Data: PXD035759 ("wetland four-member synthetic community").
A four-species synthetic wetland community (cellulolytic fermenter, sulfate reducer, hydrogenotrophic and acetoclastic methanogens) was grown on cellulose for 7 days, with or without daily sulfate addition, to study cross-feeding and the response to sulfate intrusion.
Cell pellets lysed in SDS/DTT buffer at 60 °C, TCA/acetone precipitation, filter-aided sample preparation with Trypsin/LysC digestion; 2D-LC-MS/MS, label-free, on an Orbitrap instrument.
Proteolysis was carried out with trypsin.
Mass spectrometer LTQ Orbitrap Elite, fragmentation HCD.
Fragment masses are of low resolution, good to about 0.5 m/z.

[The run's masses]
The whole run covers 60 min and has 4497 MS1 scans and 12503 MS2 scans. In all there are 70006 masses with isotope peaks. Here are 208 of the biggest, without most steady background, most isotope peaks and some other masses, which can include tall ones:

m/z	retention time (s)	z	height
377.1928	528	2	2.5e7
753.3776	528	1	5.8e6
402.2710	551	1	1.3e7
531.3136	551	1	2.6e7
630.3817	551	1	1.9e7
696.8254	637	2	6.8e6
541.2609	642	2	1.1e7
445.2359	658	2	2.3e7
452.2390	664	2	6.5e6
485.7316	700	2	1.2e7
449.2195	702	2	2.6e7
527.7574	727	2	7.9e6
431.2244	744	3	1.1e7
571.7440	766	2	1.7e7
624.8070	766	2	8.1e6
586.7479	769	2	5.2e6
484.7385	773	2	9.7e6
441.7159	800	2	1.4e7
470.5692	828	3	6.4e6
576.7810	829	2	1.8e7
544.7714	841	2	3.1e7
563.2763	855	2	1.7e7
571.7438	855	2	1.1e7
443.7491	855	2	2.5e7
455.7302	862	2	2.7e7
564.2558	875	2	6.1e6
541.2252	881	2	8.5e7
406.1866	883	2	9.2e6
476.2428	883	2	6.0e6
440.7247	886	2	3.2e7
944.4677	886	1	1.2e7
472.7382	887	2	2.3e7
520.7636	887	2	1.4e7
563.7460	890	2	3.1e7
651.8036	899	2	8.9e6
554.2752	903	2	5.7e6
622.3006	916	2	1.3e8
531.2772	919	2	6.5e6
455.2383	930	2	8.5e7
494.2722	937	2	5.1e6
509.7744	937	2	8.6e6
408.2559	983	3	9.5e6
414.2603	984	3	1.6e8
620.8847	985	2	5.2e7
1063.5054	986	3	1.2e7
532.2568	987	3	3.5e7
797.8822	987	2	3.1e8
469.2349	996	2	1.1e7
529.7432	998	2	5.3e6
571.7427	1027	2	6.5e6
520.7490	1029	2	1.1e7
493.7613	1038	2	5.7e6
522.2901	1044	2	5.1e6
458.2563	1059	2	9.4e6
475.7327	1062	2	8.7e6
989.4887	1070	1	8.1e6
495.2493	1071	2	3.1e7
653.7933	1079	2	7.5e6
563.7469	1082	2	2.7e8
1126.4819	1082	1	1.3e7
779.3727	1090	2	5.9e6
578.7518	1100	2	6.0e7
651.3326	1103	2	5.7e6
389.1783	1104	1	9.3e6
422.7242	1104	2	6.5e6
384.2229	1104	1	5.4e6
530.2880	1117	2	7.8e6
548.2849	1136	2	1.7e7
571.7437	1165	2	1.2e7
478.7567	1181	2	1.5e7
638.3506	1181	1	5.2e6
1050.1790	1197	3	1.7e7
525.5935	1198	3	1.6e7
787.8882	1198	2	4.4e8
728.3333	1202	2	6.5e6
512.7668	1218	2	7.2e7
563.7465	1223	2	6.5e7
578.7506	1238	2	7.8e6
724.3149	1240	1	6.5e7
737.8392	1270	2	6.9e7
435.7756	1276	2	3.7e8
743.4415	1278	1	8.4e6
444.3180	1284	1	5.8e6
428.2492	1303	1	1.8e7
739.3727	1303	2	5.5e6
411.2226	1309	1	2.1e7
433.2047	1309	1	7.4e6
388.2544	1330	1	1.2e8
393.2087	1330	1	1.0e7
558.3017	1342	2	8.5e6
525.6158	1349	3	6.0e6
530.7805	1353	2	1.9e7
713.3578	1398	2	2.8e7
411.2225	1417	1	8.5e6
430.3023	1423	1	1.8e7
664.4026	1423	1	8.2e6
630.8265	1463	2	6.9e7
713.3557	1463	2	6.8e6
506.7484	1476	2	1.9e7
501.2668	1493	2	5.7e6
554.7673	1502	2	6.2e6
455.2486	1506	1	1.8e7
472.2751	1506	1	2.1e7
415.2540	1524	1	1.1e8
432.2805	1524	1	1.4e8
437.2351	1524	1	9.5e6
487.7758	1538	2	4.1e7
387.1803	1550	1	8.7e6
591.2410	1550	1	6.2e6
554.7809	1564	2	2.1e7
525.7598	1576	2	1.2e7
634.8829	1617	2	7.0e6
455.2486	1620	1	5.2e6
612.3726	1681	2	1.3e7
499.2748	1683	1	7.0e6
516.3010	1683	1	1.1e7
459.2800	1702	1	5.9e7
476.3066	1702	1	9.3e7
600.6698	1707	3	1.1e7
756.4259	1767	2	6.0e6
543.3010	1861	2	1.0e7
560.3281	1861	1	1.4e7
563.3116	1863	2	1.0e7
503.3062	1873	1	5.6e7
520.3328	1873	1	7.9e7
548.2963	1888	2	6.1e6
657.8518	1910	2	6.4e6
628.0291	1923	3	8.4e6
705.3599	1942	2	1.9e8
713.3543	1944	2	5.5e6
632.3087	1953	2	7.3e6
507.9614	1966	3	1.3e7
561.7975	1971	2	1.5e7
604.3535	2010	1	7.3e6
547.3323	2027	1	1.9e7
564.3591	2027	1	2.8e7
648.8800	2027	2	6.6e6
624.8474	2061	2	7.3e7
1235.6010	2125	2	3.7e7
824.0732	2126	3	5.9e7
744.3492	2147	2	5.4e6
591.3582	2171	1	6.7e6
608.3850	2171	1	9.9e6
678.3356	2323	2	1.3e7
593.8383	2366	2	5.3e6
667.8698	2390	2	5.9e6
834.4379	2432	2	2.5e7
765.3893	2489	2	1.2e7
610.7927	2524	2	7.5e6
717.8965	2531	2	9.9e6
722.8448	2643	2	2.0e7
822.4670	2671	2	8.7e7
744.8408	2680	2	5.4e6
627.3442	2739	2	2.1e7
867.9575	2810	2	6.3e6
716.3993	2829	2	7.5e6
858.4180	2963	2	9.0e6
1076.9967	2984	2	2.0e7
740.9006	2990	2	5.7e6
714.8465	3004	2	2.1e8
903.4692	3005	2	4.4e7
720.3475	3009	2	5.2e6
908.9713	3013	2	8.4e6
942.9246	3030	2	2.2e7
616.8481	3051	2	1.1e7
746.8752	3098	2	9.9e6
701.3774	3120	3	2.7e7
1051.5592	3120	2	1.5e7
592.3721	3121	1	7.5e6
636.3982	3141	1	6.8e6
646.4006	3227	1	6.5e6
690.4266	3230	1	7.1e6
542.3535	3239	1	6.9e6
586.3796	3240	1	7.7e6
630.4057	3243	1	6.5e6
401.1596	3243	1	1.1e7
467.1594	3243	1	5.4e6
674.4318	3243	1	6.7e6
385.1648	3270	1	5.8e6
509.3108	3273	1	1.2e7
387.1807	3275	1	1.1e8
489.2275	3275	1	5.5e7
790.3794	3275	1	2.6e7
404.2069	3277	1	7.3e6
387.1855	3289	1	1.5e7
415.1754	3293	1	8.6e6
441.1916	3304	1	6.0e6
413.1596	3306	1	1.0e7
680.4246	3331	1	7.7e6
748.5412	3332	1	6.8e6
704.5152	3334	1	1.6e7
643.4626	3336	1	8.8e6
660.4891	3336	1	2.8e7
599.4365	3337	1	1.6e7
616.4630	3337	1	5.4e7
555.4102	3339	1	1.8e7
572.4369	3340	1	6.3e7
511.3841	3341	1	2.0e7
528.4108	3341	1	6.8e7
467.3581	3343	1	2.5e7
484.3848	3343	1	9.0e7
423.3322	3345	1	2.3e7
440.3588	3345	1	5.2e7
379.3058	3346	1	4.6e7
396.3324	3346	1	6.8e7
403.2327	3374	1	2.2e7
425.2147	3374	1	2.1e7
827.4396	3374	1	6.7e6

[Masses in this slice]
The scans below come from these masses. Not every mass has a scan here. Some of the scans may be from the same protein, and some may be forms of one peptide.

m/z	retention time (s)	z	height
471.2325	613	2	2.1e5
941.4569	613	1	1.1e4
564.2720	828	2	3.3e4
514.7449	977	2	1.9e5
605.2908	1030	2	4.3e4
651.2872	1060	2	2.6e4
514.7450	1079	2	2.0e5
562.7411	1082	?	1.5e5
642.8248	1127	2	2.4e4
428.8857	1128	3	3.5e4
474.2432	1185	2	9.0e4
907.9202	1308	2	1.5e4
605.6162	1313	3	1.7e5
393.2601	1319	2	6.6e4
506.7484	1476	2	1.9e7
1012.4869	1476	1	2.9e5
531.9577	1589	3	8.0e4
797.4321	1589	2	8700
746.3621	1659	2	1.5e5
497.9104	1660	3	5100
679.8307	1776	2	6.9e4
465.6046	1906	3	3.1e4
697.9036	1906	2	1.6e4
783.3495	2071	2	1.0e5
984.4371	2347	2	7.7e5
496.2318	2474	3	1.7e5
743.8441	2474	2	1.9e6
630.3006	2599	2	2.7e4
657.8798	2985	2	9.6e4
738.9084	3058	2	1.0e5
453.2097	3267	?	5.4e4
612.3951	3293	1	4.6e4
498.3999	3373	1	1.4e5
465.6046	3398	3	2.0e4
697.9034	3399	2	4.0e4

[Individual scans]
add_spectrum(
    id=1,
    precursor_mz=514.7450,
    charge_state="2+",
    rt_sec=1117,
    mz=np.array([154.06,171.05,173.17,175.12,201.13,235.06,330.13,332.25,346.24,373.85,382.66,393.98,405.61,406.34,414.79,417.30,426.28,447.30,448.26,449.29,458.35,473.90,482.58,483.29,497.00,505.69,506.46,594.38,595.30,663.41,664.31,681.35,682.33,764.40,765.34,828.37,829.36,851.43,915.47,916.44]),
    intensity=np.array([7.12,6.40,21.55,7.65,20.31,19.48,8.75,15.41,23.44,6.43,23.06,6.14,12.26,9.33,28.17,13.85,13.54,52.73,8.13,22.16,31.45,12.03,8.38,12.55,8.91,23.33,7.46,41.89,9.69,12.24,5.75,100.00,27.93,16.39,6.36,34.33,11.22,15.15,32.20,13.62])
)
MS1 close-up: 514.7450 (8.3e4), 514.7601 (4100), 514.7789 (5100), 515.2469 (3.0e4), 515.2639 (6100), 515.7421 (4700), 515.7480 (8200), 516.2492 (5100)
Proposed peptide: LSM[Oxidation]SFTGNR
Match confidence: near certain
Alternatives: none
Source protein: Uncharacterized protein (Ccel_2789, B8I7L6)
Fragment matches: 173.17 [a2], 175.12 [y1], 201.13 [b2], 330.13 [b3-H2O], 332.25 [y6-H2O++], 346.24 [y3], 414.79 [y7++], 417.30 [b4-H2O], 447.30 [y4], 448.26 [y4 iso1], 449.29 [y8-H2O++], 458.35 [y8++], 505.69 [prec-H2O++], 594.38 [y5], 595.30 [y5 iso1], 663.41 [y6-H2O], 681.35 [y6], 682.33 [y6 iso1], 828.37 [y7], 829.36 [y7 iso1], 915.47 [y8], 916.44 [y8 iso1]

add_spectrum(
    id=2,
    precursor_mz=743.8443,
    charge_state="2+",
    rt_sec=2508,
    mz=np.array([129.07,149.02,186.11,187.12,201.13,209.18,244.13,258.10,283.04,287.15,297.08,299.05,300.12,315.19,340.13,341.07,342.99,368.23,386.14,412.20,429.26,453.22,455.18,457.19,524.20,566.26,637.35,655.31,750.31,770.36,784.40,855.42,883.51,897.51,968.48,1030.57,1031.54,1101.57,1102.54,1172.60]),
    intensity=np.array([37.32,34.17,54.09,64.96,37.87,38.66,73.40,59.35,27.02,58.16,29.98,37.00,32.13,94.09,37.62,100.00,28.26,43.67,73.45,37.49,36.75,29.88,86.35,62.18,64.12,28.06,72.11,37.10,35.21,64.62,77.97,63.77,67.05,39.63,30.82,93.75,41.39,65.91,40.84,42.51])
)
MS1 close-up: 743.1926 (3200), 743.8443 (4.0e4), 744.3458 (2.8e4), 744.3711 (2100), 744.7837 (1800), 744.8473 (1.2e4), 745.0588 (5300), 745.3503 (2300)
Proposed peptide: AGGEAAFIDAEHALD
Match confidence: near certain
Alternatives: none
Source protein: Protein RecA (recA, B8I7D2)
Fragment matches: 129.07 [b2], 186.11 [b3], 287.15 [a4], 297.08 [b4-H2O], 315.19 [b4], 368.23 [b5-H2O], 386.14 [b5], 429.26 [a6], 455.18 [y4], 457.19 [b6], 566.26 [y5-H2O], 655.31 [y6], 770.36 [y7], 883.51 [y8], 1030.57 [y9], 1031.54 [y9 iso1], 1101.57 [y10], 1102.54 [y10 iso1], 1172.60 [y11]

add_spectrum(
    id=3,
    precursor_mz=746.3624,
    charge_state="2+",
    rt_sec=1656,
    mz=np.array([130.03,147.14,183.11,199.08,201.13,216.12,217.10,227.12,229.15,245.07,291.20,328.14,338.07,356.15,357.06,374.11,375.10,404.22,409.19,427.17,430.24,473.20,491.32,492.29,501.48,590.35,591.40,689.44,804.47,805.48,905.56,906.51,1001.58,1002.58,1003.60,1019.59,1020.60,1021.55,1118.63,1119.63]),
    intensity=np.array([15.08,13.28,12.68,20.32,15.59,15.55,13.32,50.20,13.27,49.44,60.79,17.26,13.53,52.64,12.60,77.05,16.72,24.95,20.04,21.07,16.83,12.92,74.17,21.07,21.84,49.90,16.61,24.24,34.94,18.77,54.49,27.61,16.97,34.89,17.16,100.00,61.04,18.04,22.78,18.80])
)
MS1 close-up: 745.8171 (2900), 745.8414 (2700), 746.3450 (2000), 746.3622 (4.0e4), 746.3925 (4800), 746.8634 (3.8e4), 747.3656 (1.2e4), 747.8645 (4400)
Proposed peptide: EDEVNTDVVSIGSK
Match confidence: near certain
Alternatives: none
Source protein: Transcription elongation factor GreA (greA, B8I5W3)
Fragment matches: 130.03 [y1-NH3], 147.14 [y1], 216.12 [y2-H2O], 227.12 [b2-H2O], 245.07 [b2], 291.20 [y3], 356.15 [b3-H2O], 357.06 [b3-H2O iso1], 374.11 [b3], 375.10 [b3 iso1], 404.22 [y4], 473.20 [b4], 491.32 [y5], 492.29 [y5 iso1], 501.48 [y10-H2O++], 590.35 [y6], 591.40 [y6 iso1], 689.44 [y7], 804.47 [y8], 805.48 [y8 iso1], 905.56 [y9], 906.51 [y9 iso1], 1001.58 [y10-H2O or b9], 1002.58 [y10-NH3], 1003.60 [y10-NH3 iso1], 1019.59 [y10], 1020.60 [y10 iso1], 1118.63 [y11], 1119.63 [y11 iso1]

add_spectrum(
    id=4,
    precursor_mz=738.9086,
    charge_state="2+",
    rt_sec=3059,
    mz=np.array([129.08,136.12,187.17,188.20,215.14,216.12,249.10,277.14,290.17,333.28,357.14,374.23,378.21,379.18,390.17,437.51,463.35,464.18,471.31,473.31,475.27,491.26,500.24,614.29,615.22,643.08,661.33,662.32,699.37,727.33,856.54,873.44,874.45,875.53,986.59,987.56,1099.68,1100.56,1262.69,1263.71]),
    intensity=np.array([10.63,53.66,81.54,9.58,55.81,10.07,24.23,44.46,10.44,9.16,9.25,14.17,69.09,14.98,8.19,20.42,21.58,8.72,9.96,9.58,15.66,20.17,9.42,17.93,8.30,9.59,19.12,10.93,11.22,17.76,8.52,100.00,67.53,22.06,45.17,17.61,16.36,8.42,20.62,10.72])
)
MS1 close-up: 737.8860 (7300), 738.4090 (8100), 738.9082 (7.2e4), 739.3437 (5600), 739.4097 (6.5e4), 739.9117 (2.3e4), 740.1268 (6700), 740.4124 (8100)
Proposed peptide: TLYIIPDWTNIK
Match confidence: near certain
Alternatives: none
Source protein: Uncharacterized protein (Ccel_2789, B8I7L6)
Fragment matches: 129.08 [y1-H2O], 136.12 [immonium Y], 187.17 [a2], 215.14 [b2], 357.14 [y3-NH3], 374.23 [y3], 378.21 [b3], 379.18 [b3 iso1], 437.51 [y7++], 463.35 [a4], 473.31 [b4-H2O], 475.27 [y4], 491.26 [b4], 661.33 [y5], 662.32 [y5 iso1], 873.44 [y7], 874.45 [y7 iso1], 986.59 [y8], 987.56 [y8 iso1], 1099.68 [y9], 1100.56 [y9 iso1], 1262.69 [y10], 1263.71 [y10 iso1]

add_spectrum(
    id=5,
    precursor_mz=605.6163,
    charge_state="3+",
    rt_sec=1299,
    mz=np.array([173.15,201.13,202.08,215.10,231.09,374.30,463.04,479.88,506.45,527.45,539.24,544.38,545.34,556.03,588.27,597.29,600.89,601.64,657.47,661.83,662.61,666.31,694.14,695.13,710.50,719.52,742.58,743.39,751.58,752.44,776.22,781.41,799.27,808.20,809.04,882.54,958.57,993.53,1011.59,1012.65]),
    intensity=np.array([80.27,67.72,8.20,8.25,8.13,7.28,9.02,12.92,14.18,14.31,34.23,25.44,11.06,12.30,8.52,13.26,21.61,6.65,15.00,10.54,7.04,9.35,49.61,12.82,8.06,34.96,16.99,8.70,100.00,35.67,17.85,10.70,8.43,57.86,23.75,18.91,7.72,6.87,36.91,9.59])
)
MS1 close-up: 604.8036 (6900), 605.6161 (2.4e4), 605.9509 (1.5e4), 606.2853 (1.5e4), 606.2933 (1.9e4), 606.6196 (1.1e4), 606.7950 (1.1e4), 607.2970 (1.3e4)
Proposed peptide: AEIDGEM[Oxidation]GDSHIGLQAR
Match confidence: near certain
Alternatives: none
Source protein: Protein RecA (recA, B8I7D2)
Fragment matches: 173.15 [a2], 201.13 [b2], 374.30 [y3], 463.04 [y13+++], 527.45 [y10++], 539.24 [y15+++], 544.38 [y5], 545.34 [y5 iso1], 597.29 [b6-H2O], 600.89 [y11++], 657.47 [y6], 694.14 [y13++], 742.58 [y14-H2O++], 751.58 [y14++], 808.20 [y15++]

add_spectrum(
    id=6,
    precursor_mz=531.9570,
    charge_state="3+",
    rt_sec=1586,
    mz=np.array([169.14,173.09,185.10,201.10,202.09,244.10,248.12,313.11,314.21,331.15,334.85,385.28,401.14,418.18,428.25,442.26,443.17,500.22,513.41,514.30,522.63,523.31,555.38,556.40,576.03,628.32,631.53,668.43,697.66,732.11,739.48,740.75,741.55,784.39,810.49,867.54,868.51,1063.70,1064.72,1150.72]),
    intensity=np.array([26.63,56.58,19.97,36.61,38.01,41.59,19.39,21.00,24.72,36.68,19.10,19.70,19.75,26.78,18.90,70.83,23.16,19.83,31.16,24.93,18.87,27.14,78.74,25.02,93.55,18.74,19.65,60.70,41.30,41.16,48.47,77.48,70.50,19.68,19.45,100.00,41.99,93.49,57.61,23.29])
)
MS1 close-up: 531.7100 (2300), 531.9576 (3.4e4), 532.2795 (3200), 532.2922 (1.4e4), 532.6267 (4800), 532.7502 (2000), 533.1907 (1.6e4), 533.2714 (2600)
Proposed peptide: ISNESPVGAALIGHTK
Match confidence: near certain
Alternatives: none
Source protein: Transcription elongation factor GreA (greA, B8I5W3)
Fragment matches: 173.09 [a2], 201.10 [b2], 248.12 [y2], 334.85 [y6++], 385.28 [y3], 428.25 [b9++], 442.26 [y4], 443.17 [y4 iso1], 523.31 [y11-H2O++], 555.38 [y5], 556.40 [y5 iso1], 576.03 [y12++], 628.32 [b6], 631.53 [y13-H2O++], 668.43 [y6], 697.66 [y14++], 739.48 [y7], 740.75 [y15++], 784.39 [b8], 810.49 [y8], 867.54 [y9], 868.51 [y9 iso1], 1063.70 [y11], 1064.72 [y11 iso1], 1150.72 [y12]

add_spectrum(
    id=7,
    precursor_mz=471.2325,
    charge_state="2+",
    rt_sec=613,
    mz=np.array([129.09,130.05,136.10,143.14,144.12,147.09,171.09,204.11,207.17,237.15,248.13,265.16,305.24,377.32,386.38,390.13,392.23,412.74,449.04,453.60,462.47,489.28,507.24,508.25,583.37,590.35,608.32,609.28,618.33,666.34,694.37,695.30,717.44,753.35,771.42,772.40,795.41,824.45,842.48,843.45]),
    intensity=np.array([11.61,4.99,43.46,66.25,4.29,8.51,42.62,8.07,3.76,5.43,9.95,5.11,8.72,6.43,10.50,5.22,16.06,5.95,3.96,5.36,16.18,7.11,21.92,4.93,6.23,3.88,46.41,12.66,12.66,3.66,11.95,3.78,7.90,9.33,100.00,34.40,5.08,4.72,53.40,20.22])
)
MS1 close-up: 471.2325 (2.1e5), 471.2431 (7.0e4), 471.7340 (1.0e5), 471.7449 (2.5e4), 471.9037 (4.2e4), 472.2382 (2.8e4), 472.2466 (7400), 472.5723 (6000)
Proposed peptide: VAYTDSTGK
Match confidence: near certain
Alternatives: none
Source protein: Uncharacterized protein (Ccel_2789, B8I7L6)
Fragment matches: 129.09 [y1-H2O], 136.10 [immonium Y], 143.14 [a2], 147.09 [y1], 171.09 [b2], 204.11 [y2], 305.24 [y3], 377.32 [y7-H2O++], 386.38 [y7++], 392.23 [y4], 412.74 [y8-H2O++], 462.47 [prec-H2O++], 489.28 [y5-H2O], 507.24 [y5], 508.25 [y5 iso1], 590.35 [y6-H2O], 608.32 [y6], 609.28 [y6 iso1], 753.35 [y7-H2O], 771.42 [y7], 772.40 [y7 iso1], 795.41 [b8], 824.45 [y8-H2O], 842.48 [y8], 843.45 [y8 iso1]

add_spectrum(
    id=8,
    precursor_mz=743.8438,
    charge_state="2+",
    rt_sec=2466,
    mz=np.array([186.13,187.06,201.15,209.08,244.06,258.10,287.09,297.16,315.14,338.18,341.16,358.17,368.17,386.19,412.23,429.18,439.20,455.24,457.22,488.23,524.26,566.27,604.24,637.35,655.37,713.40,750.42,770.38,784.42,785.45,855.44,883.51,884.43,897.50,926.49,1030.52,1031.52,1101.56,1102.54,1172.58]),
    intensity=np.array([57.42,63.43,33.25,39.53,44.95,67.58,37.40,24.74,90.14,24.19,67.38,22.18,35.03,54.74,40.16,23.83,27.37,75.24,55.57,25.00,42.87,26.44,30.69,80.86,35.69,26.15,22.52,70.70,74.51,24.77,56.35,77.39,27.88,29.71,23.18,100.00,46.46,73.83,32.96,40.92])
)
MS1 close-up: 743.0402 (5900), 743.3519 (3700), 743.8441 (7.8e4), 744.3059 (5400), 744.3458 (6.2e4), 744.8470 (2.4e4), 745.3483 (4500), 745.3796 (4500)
The same precursor as scan 2. The peaks in common include that scan's b6, y4, y6, y7, y8, y9, y10 and y11.
Proposed peptide: AGGEAAFIDAEHALD
Match confidence: near certain
Alternatives: none
Source protein: Protein RecA (recA, B8I7D2)
Fragment matches: 186.13 [b3], 297.16 [b4-H2O], 315.14 [b4], 358.17 [a5], 368.17 [b5-H2O], 386.19 [b5], 429.18 [a6], 439.20 [b6-H2O], 455.24 [y4], 457.22 [b6], 566.27 [y5-H2O], 604.24 [b7], 655.37 [y6], 770.38 [y7], 883.51 [y8], 884.43 [y8 iso1], 1030.52 [y9], 1031.52 [y9 iso1], 1101.56 [y10], 1102.54 [y10 iso1], 1172.58 [y11]

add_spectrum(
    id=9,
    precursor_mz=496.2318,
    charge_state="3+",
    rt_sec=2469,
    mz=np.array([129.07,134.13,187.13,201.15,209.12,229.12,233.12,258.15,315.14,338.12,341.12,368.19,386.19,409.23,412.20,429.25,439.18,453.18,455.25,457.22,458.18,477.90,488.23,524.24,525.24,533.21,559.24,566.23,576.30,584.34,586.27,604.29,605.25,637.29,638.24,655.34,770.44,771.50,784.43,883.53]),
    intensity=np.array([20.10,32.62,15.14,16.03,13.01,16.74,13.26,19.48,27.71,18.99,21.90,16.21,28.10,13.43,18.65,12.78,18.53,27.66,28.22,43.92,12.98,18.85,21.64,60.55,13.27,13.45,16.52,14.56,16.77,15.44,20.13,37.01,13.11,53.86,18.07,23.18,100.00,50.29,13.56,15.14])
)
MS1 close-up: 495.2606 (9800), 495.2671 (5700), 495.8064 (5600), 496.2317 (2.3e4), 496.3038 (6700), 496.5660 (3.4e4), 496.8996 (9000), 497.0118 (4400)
The same neutral mass as scan 2, in a different charge state. Shared peaks include that scan's b2, b4, b5, b6, y4, y6, y7 and y8.
Proposed peptide: AGGEAAFIDAEHALD
Match confidence: near certain
Alternatives: none
Source protein: Protein RecA (recA, B8I7D2)
Fragment matches: 129.07 [b2], 134.13 [y1], 229.12 [y2-H2O or b6++], 315.14 [b4], 368.19 [b5-H2O], 386.19 [b5], 429.25 [a6], 439.18 [b6-H2O], 455.25 [y4], 457.22 [b6], 458.18 [b6 iso1], 566.23 [y5-H2O], 576.30 [b12-H2O++ or a7], 584.34 [y5], 586.27 [b7-H2O], 604.29 [b7], 605.25 [b7 iso1], 637.29 [y6-H2O], 638.24 [y6-H2O iso1], 655.34 [y6], 770.44 [y7], 771.50 [y7 iso1], 883.53 [y8]

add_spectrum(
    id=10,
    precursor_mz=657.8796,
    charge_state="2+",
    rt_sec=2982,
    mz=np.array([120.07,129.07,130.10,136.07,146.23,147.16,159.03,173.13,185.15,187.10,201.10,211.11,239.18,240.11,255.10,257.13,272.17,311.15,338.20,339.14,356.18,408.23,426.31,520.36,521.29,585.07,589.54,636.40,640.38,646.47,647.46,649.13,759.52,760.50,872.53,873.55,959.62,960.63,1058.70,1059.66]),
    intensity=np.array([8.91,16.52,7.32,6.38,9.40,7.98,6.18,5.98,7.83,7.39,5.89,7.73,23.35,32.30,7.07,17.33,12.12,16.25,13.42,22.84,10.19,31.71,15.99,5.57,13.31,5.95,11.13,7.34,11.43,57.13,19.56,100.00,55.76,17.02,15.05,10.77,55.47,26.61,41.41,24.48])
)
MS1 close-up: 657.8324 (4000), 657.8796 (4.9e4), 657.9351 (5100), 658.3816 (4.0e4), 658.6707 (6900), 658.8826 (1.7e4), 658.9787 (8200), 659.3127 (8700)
Proposed peptide: QQVSILGGFLPR
Match confidence: near certain
Alternatives: none
Source protein: Uncharacterized protein (Ccel_2736, B8I7H4)
Fragment matches: 120.07 [immonium F], 239.18 [b2-H2O], 240.11 [b2-NH3], 255.10 [y2-NH3], 257.13 [b2], 272.17 [y2], 338.20 [b3-H2O], 339.14 [b3-NH3], 356.18 [b3], 426.31 [b4-NH3], 585.07 [y11-H2O++], 589.54 [y5], 646.47 [y6], 647.46 [y6 iso1], 649.13 [prec-H2O++], 759.52 [y7], 760.50 [y7 iso1], 872.53 [y8], 873.55 [y8 iso1], 959.62 [y9], 960.63 [y9 iso1], 1058.70 [y10], 1059.66 [y10 iso1]

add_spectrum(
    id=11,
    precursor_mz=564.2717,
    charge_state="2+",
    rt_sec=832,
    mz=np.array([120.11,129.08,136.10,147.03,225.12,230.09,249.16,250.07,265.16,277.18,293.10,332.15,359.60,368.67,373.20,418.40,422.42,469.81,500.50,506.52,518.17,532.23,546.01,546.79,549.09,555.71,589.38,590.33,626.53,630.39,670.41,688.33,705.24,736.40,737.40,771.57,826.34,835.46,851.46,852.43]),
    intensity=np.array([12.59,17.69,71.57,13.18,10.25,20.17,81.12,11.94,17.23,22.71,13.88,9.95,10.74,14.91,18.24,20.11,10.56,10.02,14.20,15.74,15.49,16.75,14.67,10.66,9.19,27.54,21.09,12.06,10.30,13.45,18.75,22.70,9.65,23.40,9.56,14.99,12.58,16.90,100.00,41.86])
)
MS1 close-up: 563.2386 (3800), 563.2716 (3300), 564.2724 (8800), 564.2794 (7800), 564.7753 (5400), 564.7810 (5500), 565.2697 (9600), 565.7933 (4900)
Proposed peptide: YIYSNNPEK
Match confidence: near certain
Alternatives: none
Source protein: Uncharacterized protein (Ccel_2789, B8I7L6)
Fragment matches: 129.08 [y1-H2O], 147.03 [y1], 249.16 [a2], 277.18 [b2], 373.20 [y3], 688.33 [y6], 835.46 [b7-NH3], 851.46 [y7]

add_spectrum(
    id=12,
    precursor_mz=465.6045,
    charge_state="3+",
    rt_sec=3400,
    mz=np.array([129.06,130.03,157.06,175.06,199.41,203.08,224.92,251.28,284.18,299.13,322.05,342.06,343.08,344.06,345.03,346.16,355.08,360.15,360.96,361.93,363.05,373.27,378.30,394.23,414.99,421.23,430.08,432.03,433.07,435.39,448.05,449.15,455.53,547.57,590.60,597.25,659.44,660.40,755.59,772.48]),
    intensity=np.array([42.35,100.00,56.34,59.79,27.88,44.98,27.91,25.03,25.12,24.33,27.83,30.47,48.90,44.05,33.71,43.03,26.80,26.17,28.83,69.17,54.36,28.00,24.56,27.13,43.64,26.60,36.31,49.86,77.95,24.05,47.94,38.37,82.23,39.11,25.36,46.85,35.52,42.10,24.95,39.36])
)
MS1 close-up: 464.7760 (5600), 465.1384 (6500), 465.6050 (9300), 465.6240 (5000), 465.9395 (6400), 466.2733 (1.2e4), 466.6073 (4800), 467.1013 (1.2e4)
Proposed peptide: TTVALHIIAEAQK
Match confidence: near certain
Alternatives: none
Source protein: Protein RecA (recA, B8I7D2)
Fragment matches: 129.06 [y1-H2O], 175.06 [a2], 203.08 [b2], 284.18 [b3-H2O], 346.16 [y3], 355.08 [b4-H2O], 373.27 [b4], 432.03 [y12+++], 455.53 [y8++], 547.57 [y10++], 597.25 [y11++], 659.44 [y6], 772.48 [y7]

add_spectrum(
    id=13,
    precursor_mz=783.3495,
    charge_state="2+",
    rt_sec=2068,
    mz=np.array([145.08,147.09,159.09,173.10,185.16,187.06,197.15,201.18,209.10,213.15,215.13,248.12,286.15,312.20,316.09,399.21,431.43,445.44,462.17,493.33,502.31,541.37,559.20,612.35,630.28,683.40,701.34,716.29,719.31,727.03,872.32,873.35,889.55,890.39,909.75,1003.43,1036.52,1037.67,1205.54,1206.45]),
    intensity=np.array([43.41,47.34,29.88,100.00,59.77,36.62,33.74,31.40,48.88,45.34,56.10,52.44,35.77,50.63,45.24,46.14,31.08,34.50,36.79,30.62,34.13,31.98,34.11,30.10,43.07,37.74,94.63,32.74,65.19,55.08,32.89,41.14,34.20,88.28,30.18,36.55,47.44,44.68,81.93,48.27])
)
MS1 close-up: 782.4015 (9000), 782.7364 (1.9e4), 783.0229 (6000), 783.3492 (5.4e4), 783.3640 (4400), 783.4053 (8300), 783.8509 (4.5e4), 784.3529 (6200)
Proposed peptide: TGTSDDAAGNLSDLTAG
Match confidence: near certain
Alternatives: none
Source protein: Uncharacterized protein (Ccel_2789, B8I7L6)
Fragment matches: 147.09 [y2], 159.09 [b2], 248.12 [y3], 462.17 [b5], 559.20 [b6-H2O], 630.28 [b7-H2O], 719.31 [b8], 872.32 [b10-H2O], 890.39 [b10], 1003.43 [b11], 1205.54 [b13], 1206.45 [b13 iso1]

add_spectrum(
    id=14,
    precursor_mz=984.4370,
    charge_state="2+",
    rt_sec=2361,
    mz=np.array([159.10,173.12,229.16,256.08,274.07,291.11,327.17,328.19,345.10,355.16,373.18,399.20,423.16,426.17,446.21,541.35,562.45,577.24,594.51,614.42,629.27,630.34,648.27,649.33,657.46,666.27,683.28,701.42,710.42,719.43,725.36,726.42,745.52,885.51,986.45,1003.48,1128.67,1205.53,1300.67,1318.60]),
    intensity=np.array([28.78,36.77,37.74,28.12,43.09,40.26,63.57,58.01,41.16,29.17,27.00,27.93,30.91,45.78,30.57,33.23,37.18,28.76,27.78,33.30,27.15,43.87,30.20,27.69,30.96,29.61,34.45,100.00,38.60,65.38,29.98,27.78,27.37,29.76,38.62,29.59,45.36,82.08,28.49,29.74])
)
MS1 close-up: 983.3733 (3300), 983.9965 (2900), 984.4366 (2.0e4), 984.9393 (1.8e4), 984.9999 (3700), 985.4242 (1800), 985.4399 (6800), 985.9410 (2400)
Compared with scan 13, the neutral mass is about 402.17 Da heavier. Shared peaks include that scan's b2, b8, b11 and b13.
Proposed peptide: TGTSDDAAGNLSDLTAGDTVS
Match confidence: very likely
Alternatives: none
Source protein: Uncharacterized protein (Ccel_2789, B8I7L6)
Fragment matches: 159.10 [b2], 577.24 [b6], 630.34 [b7-H2O], 648.27 [b7], 701.42 [b8-H2O], 719.43 [b8], 745.52 [y8-H2O], 1003.48 [b11], 1205.53 [b13], 1300.67 [b14-H2O], 1318.60 [b14]

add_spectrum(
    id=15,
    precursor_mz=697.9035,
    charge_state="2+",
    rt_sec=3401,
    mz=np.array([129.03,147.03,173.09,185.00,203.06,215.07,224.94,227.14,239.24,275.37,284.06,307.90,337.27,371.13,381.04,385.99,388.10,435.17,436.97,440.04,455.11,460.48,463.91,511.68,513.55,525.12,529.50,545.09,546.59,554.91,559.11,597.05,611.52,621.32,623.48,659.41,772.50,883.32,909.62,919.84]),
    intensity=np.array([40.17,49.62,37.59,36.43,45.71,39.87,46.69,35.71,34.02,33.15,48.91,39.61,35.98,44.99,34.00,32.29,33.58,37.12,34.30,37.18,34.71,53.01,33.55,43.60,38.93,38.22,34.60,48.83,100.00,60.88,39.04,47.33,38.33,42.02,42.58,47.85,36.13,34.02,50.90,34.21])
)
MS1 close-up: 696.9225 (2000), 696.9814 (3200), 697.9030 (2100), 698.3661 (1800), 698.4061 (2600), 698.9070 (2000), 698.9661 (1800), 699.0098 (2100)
The same neutral mass as scan 12, in a different charge state and at about the same time. The peaks in common include that scan's b2, y6, y7 and y11++.
Proposed peptide: TTVALHIIAEAQK
Match confidence: near certain
Alternatives: none
Source protein: Protein RecA (recA, B8I7D2)
Fragment matches: 147.03 [y1], 203.06 [b2], 275.37 [y2], 546.59 [y5], 597.05 [y11++], 623.48 [b6], 659.41 [y6], 772.50 [y7], 909.62 [y8]

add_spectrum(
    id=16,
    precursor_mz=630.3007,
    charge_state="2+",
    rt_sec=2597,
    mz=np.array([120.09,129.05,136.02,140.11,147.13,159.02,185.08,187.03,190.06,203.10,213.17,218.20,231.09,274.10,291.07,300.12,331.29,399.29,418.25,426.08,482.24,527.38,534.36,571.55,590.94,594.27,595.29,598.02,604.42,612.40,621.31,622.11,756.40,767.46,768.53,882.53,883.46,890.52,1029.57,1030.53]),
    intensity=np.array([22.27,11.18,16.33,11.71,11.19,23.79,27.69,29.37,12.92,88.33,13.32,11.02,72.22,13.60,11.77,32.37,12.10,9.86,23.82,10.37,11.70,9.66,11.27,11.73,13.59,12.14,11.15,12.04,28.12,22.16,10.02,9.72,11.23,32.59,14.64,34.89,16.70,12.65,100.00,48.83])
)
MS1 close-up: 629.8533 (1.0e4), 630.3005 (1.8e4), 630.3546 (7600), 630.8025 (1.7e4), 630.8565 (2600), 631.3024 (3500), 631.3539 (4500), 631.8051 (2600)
Proposed peptide: TEFDYWSIAK
Match confidence: near certain
Alternatives: none
Source protein: Uncharacterized protein (Ccel_2789, B8I7L6)
Fragment matches: 120.09 [immonium F], 136.02 [immonium Y], 147.13 [y1], 159.02 [immonium W], 203.10 [a2], 213.17 [b2-H2O], 218.20 [y2], 231.09 [b2], 331.29 [y3], 418.25 [y4], 604.42 [y5], 621.31 [prec-H2O++], 767.46 [y6], 768.53 [y6 iso1], 882.53 [y7], 883.46 [y7 iso1], 1029.57 [y8], 1030.53 [y8 iso1]

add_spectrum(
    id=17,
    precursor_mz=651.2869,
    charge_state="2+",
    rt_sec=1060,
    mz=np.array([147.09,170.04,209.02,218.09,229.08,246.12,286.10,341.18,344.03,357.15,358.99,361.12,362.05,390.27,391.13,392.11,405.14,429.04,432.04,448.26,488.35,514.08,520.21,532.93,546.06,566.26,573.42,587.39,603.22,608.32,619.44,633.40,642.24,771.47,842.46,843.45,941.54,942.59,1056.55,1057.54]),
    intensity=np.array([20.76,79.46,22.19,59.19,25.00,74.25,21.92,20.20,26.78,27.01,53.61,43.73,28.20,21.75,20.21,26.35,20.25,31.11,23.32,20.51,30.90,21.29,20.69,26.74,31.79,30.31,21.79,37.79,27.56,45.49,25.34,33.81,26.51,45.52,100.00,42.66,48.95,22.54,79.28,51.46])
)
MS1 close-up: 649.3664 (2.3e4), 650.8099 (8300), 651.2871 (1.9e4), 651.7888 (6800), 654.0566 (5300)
Relative to scan 7, the neutral mass is about 360.11 Da heavier. The peaks in common include scan 7's y1, y4, y6, y7 and y8.
Proposed peptide: NMDVAYTDSTGK
Match confidence: near certain
Alternatives: none
Source protein: Uncharacterized protein (Ccel_2789, B8I7L6)
Fragment matches: 147.09 [y1], 218.09 [a2], 229.08 [b2-NH3], 246.12 [b2], 344.03 [b3-NH3], 361.12 [b3], 392.11 [y4], 608.32 [y6], 642.24 [prec-H2O++], 771.47 [y7], 842.46 [y8], 843.45 [y8 iso1], 941.54 [y9], 942.59 [y9 iso1], 1056.55 [y10], 1057.54 [y10 iso1]

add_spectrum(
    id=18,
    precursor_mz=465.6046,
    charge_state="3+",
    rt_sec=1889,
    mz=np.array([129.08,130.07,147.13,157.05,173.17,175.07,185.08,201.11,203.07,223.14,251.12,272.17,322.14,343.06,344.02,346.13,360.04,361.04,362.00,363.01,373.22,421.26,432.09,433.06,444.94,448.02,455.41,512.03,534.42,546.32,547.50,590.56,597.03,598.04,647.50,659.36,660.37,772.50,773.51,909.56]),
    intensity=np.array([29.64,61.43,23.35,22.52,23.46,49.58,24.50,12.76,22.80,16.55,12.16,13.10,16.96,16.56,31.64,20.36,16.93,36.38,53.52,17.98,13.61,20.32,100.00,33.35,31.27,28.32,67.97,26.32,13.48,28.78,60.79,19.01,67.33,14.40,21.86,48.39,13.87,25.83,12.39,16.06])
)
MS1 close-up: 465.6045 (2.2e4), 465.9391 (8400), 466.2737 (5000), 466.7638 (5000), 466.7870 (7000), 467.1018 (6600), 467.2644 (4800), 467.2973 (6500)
The same precursor as scan 12, but 25 min earlier. Shared peaks include that scan's b4, y3, y6, y7, y8++, y10++, y11++ and y12+++.
Proposed peptide: TTVALHIIAEAQK
Match confidence: near certain
Alternatives: none
Source protein: Protein RecA (recA, B8I7D2)
Fragment matches: 129.08 [y1-H2O], 130.07 [y1-NH3], 147.13 [y1], 175.07 [a2], 185.08 [b2-H2O], 203.07 [b2], 346.13 [y3], 373.22 [b4], 432.09 [y12+++], 455.41 [y8++], 512.03 [y9++], 546.32 [y5], 547.50 [y10++], 597.03 [y11++], 647.50 [y12++], 659.36 [y6], 660.37 [y6 iso1], 772.50 [y7], 773.51 [y7 iso1], 909.56 [y8]

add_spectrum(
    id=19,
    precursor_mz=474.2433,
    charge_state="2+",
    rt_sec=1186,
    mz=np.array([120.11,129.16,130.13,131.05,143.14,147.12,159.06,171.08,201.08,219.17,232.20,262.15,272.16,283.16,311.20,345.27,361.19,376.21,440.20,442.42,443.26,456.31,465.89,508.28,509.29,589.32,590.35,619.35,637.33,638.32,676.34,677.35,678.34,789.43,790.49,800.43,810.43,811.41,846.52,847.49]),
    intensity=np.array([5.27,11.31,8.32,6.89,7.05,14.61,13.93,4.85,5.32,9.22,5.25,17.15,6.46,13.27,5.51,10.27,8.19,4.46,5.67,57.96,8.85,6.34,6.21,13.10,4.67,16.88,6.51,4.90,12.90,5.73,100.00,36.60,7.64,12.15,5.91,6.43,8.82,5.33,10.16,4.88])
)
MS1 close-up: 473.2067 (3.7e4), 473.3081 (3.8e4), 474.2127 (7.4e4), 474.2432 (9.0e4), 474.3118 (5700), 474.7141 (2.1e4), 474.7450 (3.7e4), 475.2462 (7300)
Proposed peptide: TGISDELGR
Match confidence: near certain
Alternatives: none
Source protein: Xylan alpha-1,2-glucuronidase (Ccel_0141, B8I4H5)
Fragment matches: 159.06 [b2], 232.20 [y2], 272.16 [b3], 345.27 [y3], 589.32 [y5], 590.35 [y5 iso1], 676.34 [y6], 677.35 [y6 iso1], 789.43 [y7], 790.49 [y7 iso1], 846.52 [y8], 847.49 [y8 iso1]

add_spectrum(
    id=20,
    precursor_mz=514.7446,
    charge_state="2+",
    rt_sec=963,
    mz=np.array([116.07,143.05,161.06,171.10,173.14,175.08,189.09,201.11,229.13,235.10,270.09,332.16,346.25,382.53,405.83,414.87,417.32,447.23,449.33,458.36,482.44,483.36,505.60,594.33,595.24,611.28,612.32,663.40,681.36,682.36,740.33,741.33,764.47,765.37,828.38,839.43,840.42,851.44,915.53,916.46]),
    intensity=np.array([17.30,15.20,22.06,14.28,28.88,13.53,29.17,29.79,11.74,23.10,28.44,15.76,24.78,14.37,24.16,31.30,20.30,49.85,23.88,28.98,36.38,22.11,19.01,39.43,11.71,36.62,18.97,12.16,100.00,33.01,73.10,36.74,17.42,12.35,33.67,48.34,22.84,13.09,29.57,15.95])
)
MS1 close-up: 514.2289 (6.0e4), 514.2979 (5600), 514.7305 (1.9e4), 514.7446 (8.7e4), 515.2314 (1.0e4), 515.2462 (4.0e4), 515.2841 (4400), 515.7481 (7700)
The same precursor as scan 1, but 3 min earlier. Recurring here: scan 1's y3, y4, y5, y6, y7, y7++, y8 and y8++.
Proposed peptide: LSM[Oxidation]SFTGNR
Match confidence: near certain
Alternatives: none
Source protein: Uncharacterized protein (Ccel_2789, B8I7L6)
Fragment matches: 173.14 [a2], 175.08 [y1], 201.11 [b2], 346.25 [y3], 405.83 [y7-H2O++], 414.87 [y7++], 447.23 [y4], 449.33 [y8-H2O++], 458.36 [y8++], 505.60 [prec-H2O++], 594.33 [y5], 595.24 [y5 iso1], 681.36 [y6], 682.36 [y6 iso1], 740.33 [b7], 741.33 [b7 iso1], 828.38 [y7], 915.53 [y8], 916.46 [y8 iso1]

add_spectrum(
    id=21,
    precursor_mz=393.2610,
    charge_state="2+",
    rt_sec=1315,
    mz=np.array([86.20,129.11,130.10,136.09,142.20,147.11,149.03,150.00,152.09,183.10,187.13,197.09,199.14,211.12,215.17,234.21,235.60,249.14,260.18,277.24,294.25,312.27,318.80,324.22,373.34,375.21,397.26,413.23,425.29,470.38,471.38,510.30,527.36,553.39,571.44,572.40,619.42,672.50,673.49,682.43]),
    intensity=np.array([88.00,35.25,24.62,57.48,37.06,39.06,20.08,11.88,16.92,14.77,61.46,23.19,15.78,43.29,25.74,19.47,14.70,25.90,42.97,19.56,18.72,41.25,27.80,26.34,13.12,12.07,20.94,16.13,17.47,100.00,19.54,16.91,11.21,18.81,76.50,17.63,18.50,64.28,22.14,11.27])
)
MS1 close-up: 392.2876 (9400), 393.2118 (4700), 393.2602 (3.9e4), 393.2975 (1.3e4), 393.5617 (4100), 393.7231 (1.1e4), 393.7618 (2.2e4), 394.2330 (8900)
Proposed peptide: LTTPLIK
Match confidence: near certain
Alternatives: none
Source protein: Formate dehydrogenase, alpha subunit (F420) (Mhun_2021, Q2FRK1, Methanospirillum hungatei)
Fragment matches: 129.11 [y1-H2O], 147.11 [y1], 187.13 [a2], 197.09 [b2-H2O], 215.17 [b2], 260.18 [y2], 373.34 [y3], 413.23 [b4], 470.38 [y4], 471.38 [y4 iso1], 553.39 [y5-H2O], 571.44 [y5], 572.40 [y5 iso1], 672.50 [y6], 673.49 [y6 iso1]

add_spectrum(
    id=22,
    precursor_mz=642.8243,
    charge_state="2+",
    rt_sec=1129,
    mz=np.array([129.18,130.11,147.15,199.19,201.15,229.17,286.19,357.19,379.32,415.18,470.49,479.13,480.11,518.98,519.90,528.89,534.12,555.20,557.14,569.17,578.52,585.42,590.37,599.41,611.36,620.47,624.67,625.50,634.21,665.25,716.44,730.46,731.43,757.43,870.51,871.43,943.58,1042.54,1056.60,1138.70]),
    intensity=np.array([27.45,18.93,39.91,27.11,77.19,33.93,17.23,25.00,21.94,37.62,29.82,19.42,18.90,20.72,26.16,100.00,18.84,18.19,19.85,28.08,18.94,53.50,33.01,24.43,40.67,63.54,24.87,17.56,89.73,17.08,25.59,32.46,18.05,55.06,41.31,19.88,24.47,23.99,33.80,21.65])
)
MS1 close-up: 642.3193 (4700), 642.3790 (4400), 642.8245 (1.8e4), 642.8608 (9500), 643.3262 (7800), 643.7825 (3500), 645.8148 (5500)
Proposed peptide: DIGEIHTGDTVK
Match confidence: near certain
Alternatives: none
Source protein: Uncharacterized protein (Ccel_2264, B8I4U9)
Fragment matches: 129.18 [y1-H2O], 147.15 [y1], 201.15 [a2], 229.17 [b2], 286.19 [b3], 379.32 [y7++], 415.18 [b4], 519.90 [y10-H2O++], 528.89 [y10++], 585.42 [y11++], 620.47 [y6], 634.21 [prec-H2O++], 665.25 [b6], 757.43 [y7], 870.51 [y8], 871.43 [y8 iso1], 1056.60 [y10], 1138.70 [b11]

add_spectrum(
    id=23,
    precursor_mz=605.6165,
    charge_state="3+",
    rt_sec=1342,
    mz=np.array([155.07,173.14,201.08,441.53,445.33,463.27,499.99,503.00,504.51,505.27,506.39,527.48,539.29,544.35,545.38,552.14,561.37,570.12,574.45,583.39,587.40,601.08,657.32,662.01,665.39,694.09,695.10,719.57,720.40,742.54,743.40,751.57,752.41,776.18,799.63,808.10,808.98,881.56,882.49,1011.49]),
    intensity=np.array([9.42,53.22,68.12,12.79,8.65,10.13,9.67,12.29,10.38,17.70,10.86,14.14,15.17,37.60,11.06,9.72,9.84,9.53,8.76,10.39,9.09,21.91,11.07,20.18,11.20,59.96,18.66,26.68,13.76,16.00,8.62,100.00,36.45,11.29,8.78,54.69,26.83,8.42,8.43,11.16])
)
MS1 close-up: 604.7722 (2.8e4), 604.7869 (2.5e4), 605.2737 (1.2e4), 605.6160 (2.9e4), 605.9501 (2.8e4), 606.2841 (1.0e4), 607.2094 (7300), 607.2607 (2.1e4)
The same precursor as scan 5. Recurring here: that scan's y6, y10++, y11++, y13++, y13+++, y14++, y15++ and y15+++.
Proposed peptide: AEIDGEM[Oxidation]GDSHIGLQAR
Match confidence: near certain
Alternatives: none
Source protein: Protein RecA (recA, B8I7D2)
Fragment matches: 173.14 [a2], 201.08 [b2], 441.53 [y8++], 463.27 [y13+++], 527.48 [y10++], 539.29 [y15+++], 544.35 [y5], 545.38 [y5 iso1], 601.08 [y11++], 657.32 [y6], 694.09 [y13++], 742.54 [y14-H2O++], 751.57 [y14++], 808.10 [y15++], 881.56 [y8]

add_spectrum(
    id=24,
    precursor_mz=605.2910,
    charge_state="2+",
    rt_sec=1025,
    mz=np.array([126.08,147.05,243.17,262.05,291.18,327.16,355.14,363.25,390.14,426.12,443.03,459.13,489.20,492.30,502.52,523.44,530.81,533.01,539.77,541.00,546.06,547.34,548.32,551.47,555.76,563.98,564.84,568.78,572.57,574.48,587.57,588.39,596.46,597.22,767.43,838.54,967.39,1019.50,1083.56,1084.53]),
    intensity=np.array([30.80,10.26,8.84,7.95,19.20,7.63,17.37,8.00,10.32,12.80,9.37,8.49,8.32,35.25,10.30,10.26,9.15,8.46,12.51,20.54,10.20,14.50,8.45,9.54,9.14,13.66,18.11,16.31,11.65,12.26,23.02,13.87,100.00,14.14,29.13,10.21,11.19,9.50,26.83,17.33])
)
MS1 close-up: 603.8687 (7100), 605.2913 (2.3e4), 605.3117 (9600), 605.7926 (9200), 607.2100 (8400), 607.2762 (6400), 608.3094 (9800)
Proposed peptide: QNEAYDVVGSK
Match confidence: near certain
Alternatives: none
Source protein: Uncharacterized protein (Ccel_2789, B8I7L6)
Fragment matches: 147.05 [y1], 243.17 [b2], 291.18 [y3], 355.14 [b3-NH3], 390.14 [y4], 426.12 [b4-NH3], 443.03 [b4], 489.20 [y5], 596.46 [prec-H2O++], 767.43 [y7], 967.39 [y9]

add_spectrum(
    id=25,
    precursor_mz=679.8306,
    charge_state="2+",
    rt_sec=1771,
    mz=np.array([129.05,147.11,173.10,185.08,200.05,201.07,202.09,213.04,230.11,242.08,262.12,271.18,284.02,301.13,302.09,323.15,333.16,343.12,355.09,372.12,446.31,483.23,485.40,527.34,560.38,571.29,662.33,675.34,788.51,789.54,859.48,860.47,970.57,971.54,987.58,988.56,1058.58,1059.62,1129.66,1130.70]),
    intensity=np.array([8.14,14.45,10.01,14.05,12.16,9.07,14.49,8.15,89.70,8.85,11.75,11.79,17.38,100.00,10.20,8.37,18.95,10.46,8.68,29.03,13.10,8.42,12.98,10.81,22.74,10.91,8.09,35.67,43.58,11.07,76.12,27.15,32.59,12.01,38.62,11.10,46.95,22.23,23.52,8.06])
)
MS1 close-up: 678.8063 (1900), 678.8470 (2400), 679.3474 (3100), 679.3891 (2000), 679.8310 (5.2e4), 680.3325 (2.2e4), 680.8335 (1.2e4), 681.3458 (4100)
Proposed peptide: NDAAQAIDNLADK
Match confidence: near certain
Alternatives: none
Source protein: Uncharacterized protein (Ccel_2264, B8I4U9)
Fragment matches: 129.05 [y1-H2O], 147.11 [y1], 202.09 [a2], 213.04 [b2-NH3], 230.11 [b2], 262.12 [y2], 284.02 [b3-NH3], 301.13 [b3], 333.16 [y3], 355.09 [b4-NH3], 372.12 [b4], 446.31 [y4], 483.23 [b5-NH3], 485.40 [y9-H2O++], 560.38 [y5], 571.29 [b6], 675.34 [y6], 788.51 [y7], 789.54 [y7 iso1], 859.48 [y8], 860.47 [y8 iso1], 987.58 [y9], 988.56 [y9 iso1], 1058.58 [y10], 1059.62 [y10 iso1], 1129.66 [y11], 1130.70 [y11 iso1]

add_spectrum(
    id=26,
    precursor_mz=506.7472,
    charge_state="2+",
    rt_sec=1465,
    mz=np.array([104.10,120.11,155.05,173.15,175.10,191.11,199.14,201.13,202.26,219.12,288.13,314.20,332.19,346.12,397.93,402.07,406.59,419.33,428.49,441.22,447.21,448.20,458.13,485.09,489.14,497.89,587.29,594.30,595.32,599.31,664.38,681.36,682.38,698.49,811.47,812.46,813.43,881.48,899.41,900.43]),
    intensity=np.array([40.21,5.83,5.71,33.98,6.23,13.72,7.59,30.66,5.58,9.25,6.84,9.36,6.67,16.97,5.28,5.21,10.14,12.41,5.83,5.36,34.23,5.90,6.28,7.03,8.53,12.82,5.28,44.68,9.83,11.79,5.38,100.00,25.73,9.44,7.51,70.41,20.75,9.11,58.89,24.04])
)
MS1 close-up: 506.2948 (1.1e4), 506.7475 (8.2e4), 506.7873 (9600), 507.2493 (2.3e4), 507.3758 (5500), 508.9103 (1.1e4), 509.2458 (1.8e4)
Against scan 20, this peptide measures about 15.99 Da lighter. Shared peaks include that scan's b2, y1, y3, y4, y5 and y6. Shifted by that mass, divided by the ion's charge: scan 20's y7 to 812.46, y7++ to 406.59, y8 to 899.41.
Proposed peptide: LSMSFTGNR
Match confidence: near certain
Alternatives: none
Source protein: Uncharacterized protein (Ccel_2789, B8I7L6)
Fragment matches: 104.10 [immonium M], 120.11 [immonium F], 173.15 [a2], 175.10 [y1], 201.13 [b2], 314.20 [b3-H2O], 332.19 [b3], 346.12 [y3], 406.59 [y7++], 419.33 [b4], 441.22 [y8-H2O++], 447.21 [y4], 448.20 [y4 iso1], 497.89 [prec-H2O++], 594.30 [y5], 595.32 [y5 iso1], 664.38 [y6-NH3], 681.36 [y6], 682.38 [y6 iso1], 812.46 [y7], 813.43 [y7 iso1], 881.48 [y8-H2O], 899.41 [y8], 900.43 [y8 iso1]

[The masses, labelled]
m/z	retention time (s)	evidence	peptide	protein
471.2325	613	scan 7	VAYTDSTGK	Uncharacterized protein (B8I7L6)
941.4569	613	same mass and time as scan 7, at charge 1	VAYTDSTGK	Uncharacterized protein (B8I7L6)
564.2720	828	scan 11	YIYSNNPEK	Uncharacterized protein (B8I7L6)
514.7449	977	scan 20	LSM[Oxidation]SFTGNR	Uncharacterized protein (B8I7L6)
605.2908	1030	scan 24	QNEAYDVVGSK	Uncharacterized protein (B8I7L6)
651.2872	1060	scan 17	NMDVAYTDSTGK	Uncharacterized protein (B8I7L6)
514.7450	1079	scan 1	LSM[Oxidation]SFTGNR	Uncharacterized protein (B8I7L6)
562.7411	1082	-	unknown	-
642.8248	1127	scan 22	DIGEIHTGDTVK	Uncharacterized protein (B8I4U9)
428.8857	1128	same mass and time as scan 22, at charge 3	DIGEIHTGDTVK	Uncharacterized protein (B8I4U9)
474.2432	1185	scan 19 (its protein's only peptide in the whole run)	TGISDELGR	Xylan alpha-1,2-glucuronidase (B8I4H5) (rests on one peptide)
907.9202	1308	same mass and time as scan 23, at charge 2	AEIDGEM[Oxidation]GDSHIGLQAR	recA
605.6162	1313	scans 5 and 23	AEIDGEM[Oxidation]GDSHIGLQAR	recA
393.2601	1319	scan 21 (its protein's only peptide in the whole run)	LTTPLIK	Formate dehydrogenase, alpha subunit (F420) (Q2FRK1) (rests on one peptide)
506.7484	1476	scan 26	LSMSFTGNR	Uncharacterized protein (B8I7L6)
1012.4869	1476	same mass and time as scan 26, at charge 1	LSMSFTGNR	Uncharacterized protein (B8I7L6)
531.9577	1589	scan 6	ISNESPVGAALIGHTK	greA
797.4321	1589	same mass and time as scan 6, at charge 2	ISNESPVGAALIGHTK	greA
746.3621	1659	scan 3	EDEVNTDVVSIGSK	greA
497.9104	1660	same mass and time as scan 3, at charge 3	EDEVNTDVVSIGSK	greA
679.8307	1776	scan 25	NDAAQAIDNLADK	Uncharacterized protein (B8I4U9)
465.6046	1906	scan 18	TTVALHIIAEAQK	recA
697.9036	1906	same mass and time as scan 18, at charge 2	TTVALHIIAEAQK	recA
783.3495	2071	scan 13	TGTSDDAAGNLSDLTAG	Uncharacterized protein (B8I7L6)
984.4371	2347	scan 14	TGTSDDAAGNLSDLTAGDTVS	Uncharacterized protein (B8I7L6)
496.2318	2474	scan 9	AGGEAAFIDAEHALD	recA
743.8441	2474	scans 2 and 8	AGGEAAFIDAEHALD	recA
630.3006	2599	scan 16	TEFDYWSIAK	Uncharacterized protein (B8I7L6)
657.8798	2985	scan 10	QQVSILGGFLPR	Uncharacterized protein (B8I7H4)
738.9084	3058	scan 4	TLYIIPDWTNIK	Uncharacterized protein (B8I7L6)
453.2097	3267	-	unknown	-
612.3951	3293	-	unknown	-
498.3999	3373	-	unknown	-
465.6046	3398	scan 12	TTVALHIIAEAQK	recA
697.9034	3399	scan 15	TTVALHIIAEAQK	recA

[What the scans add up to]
- Scans 1, 4, 7, 11, 13, 14, 16, 17, 20, 24 and 26: 9 peptides of Uncharacterized protein (Ccel_2789, B8I7L6). These scans cover residues 35-52, 116-136, 184-204, 232-243 and 289-300 of its 370 residues.
- Scans 2, 5, 8, 9, 12, 15, 18 and 23: 3 peptides of Protein RecA (recA, B8I7D2). These scans cover residues 71-98 and 151-167 of its 347 residues.
- Scans 3 and 6: 2 peptides of Transcription elongation factor GreA (greA, B8I5W3). These scans cover residues 79-92 and 121-136 of its 158 residues.
- Scans 22 and 25: 2 peptides of Uncharacterized protein (Ccel_2264, B8I4U9). These scans cover residues 397-409 and 531-542 of its 627 residues.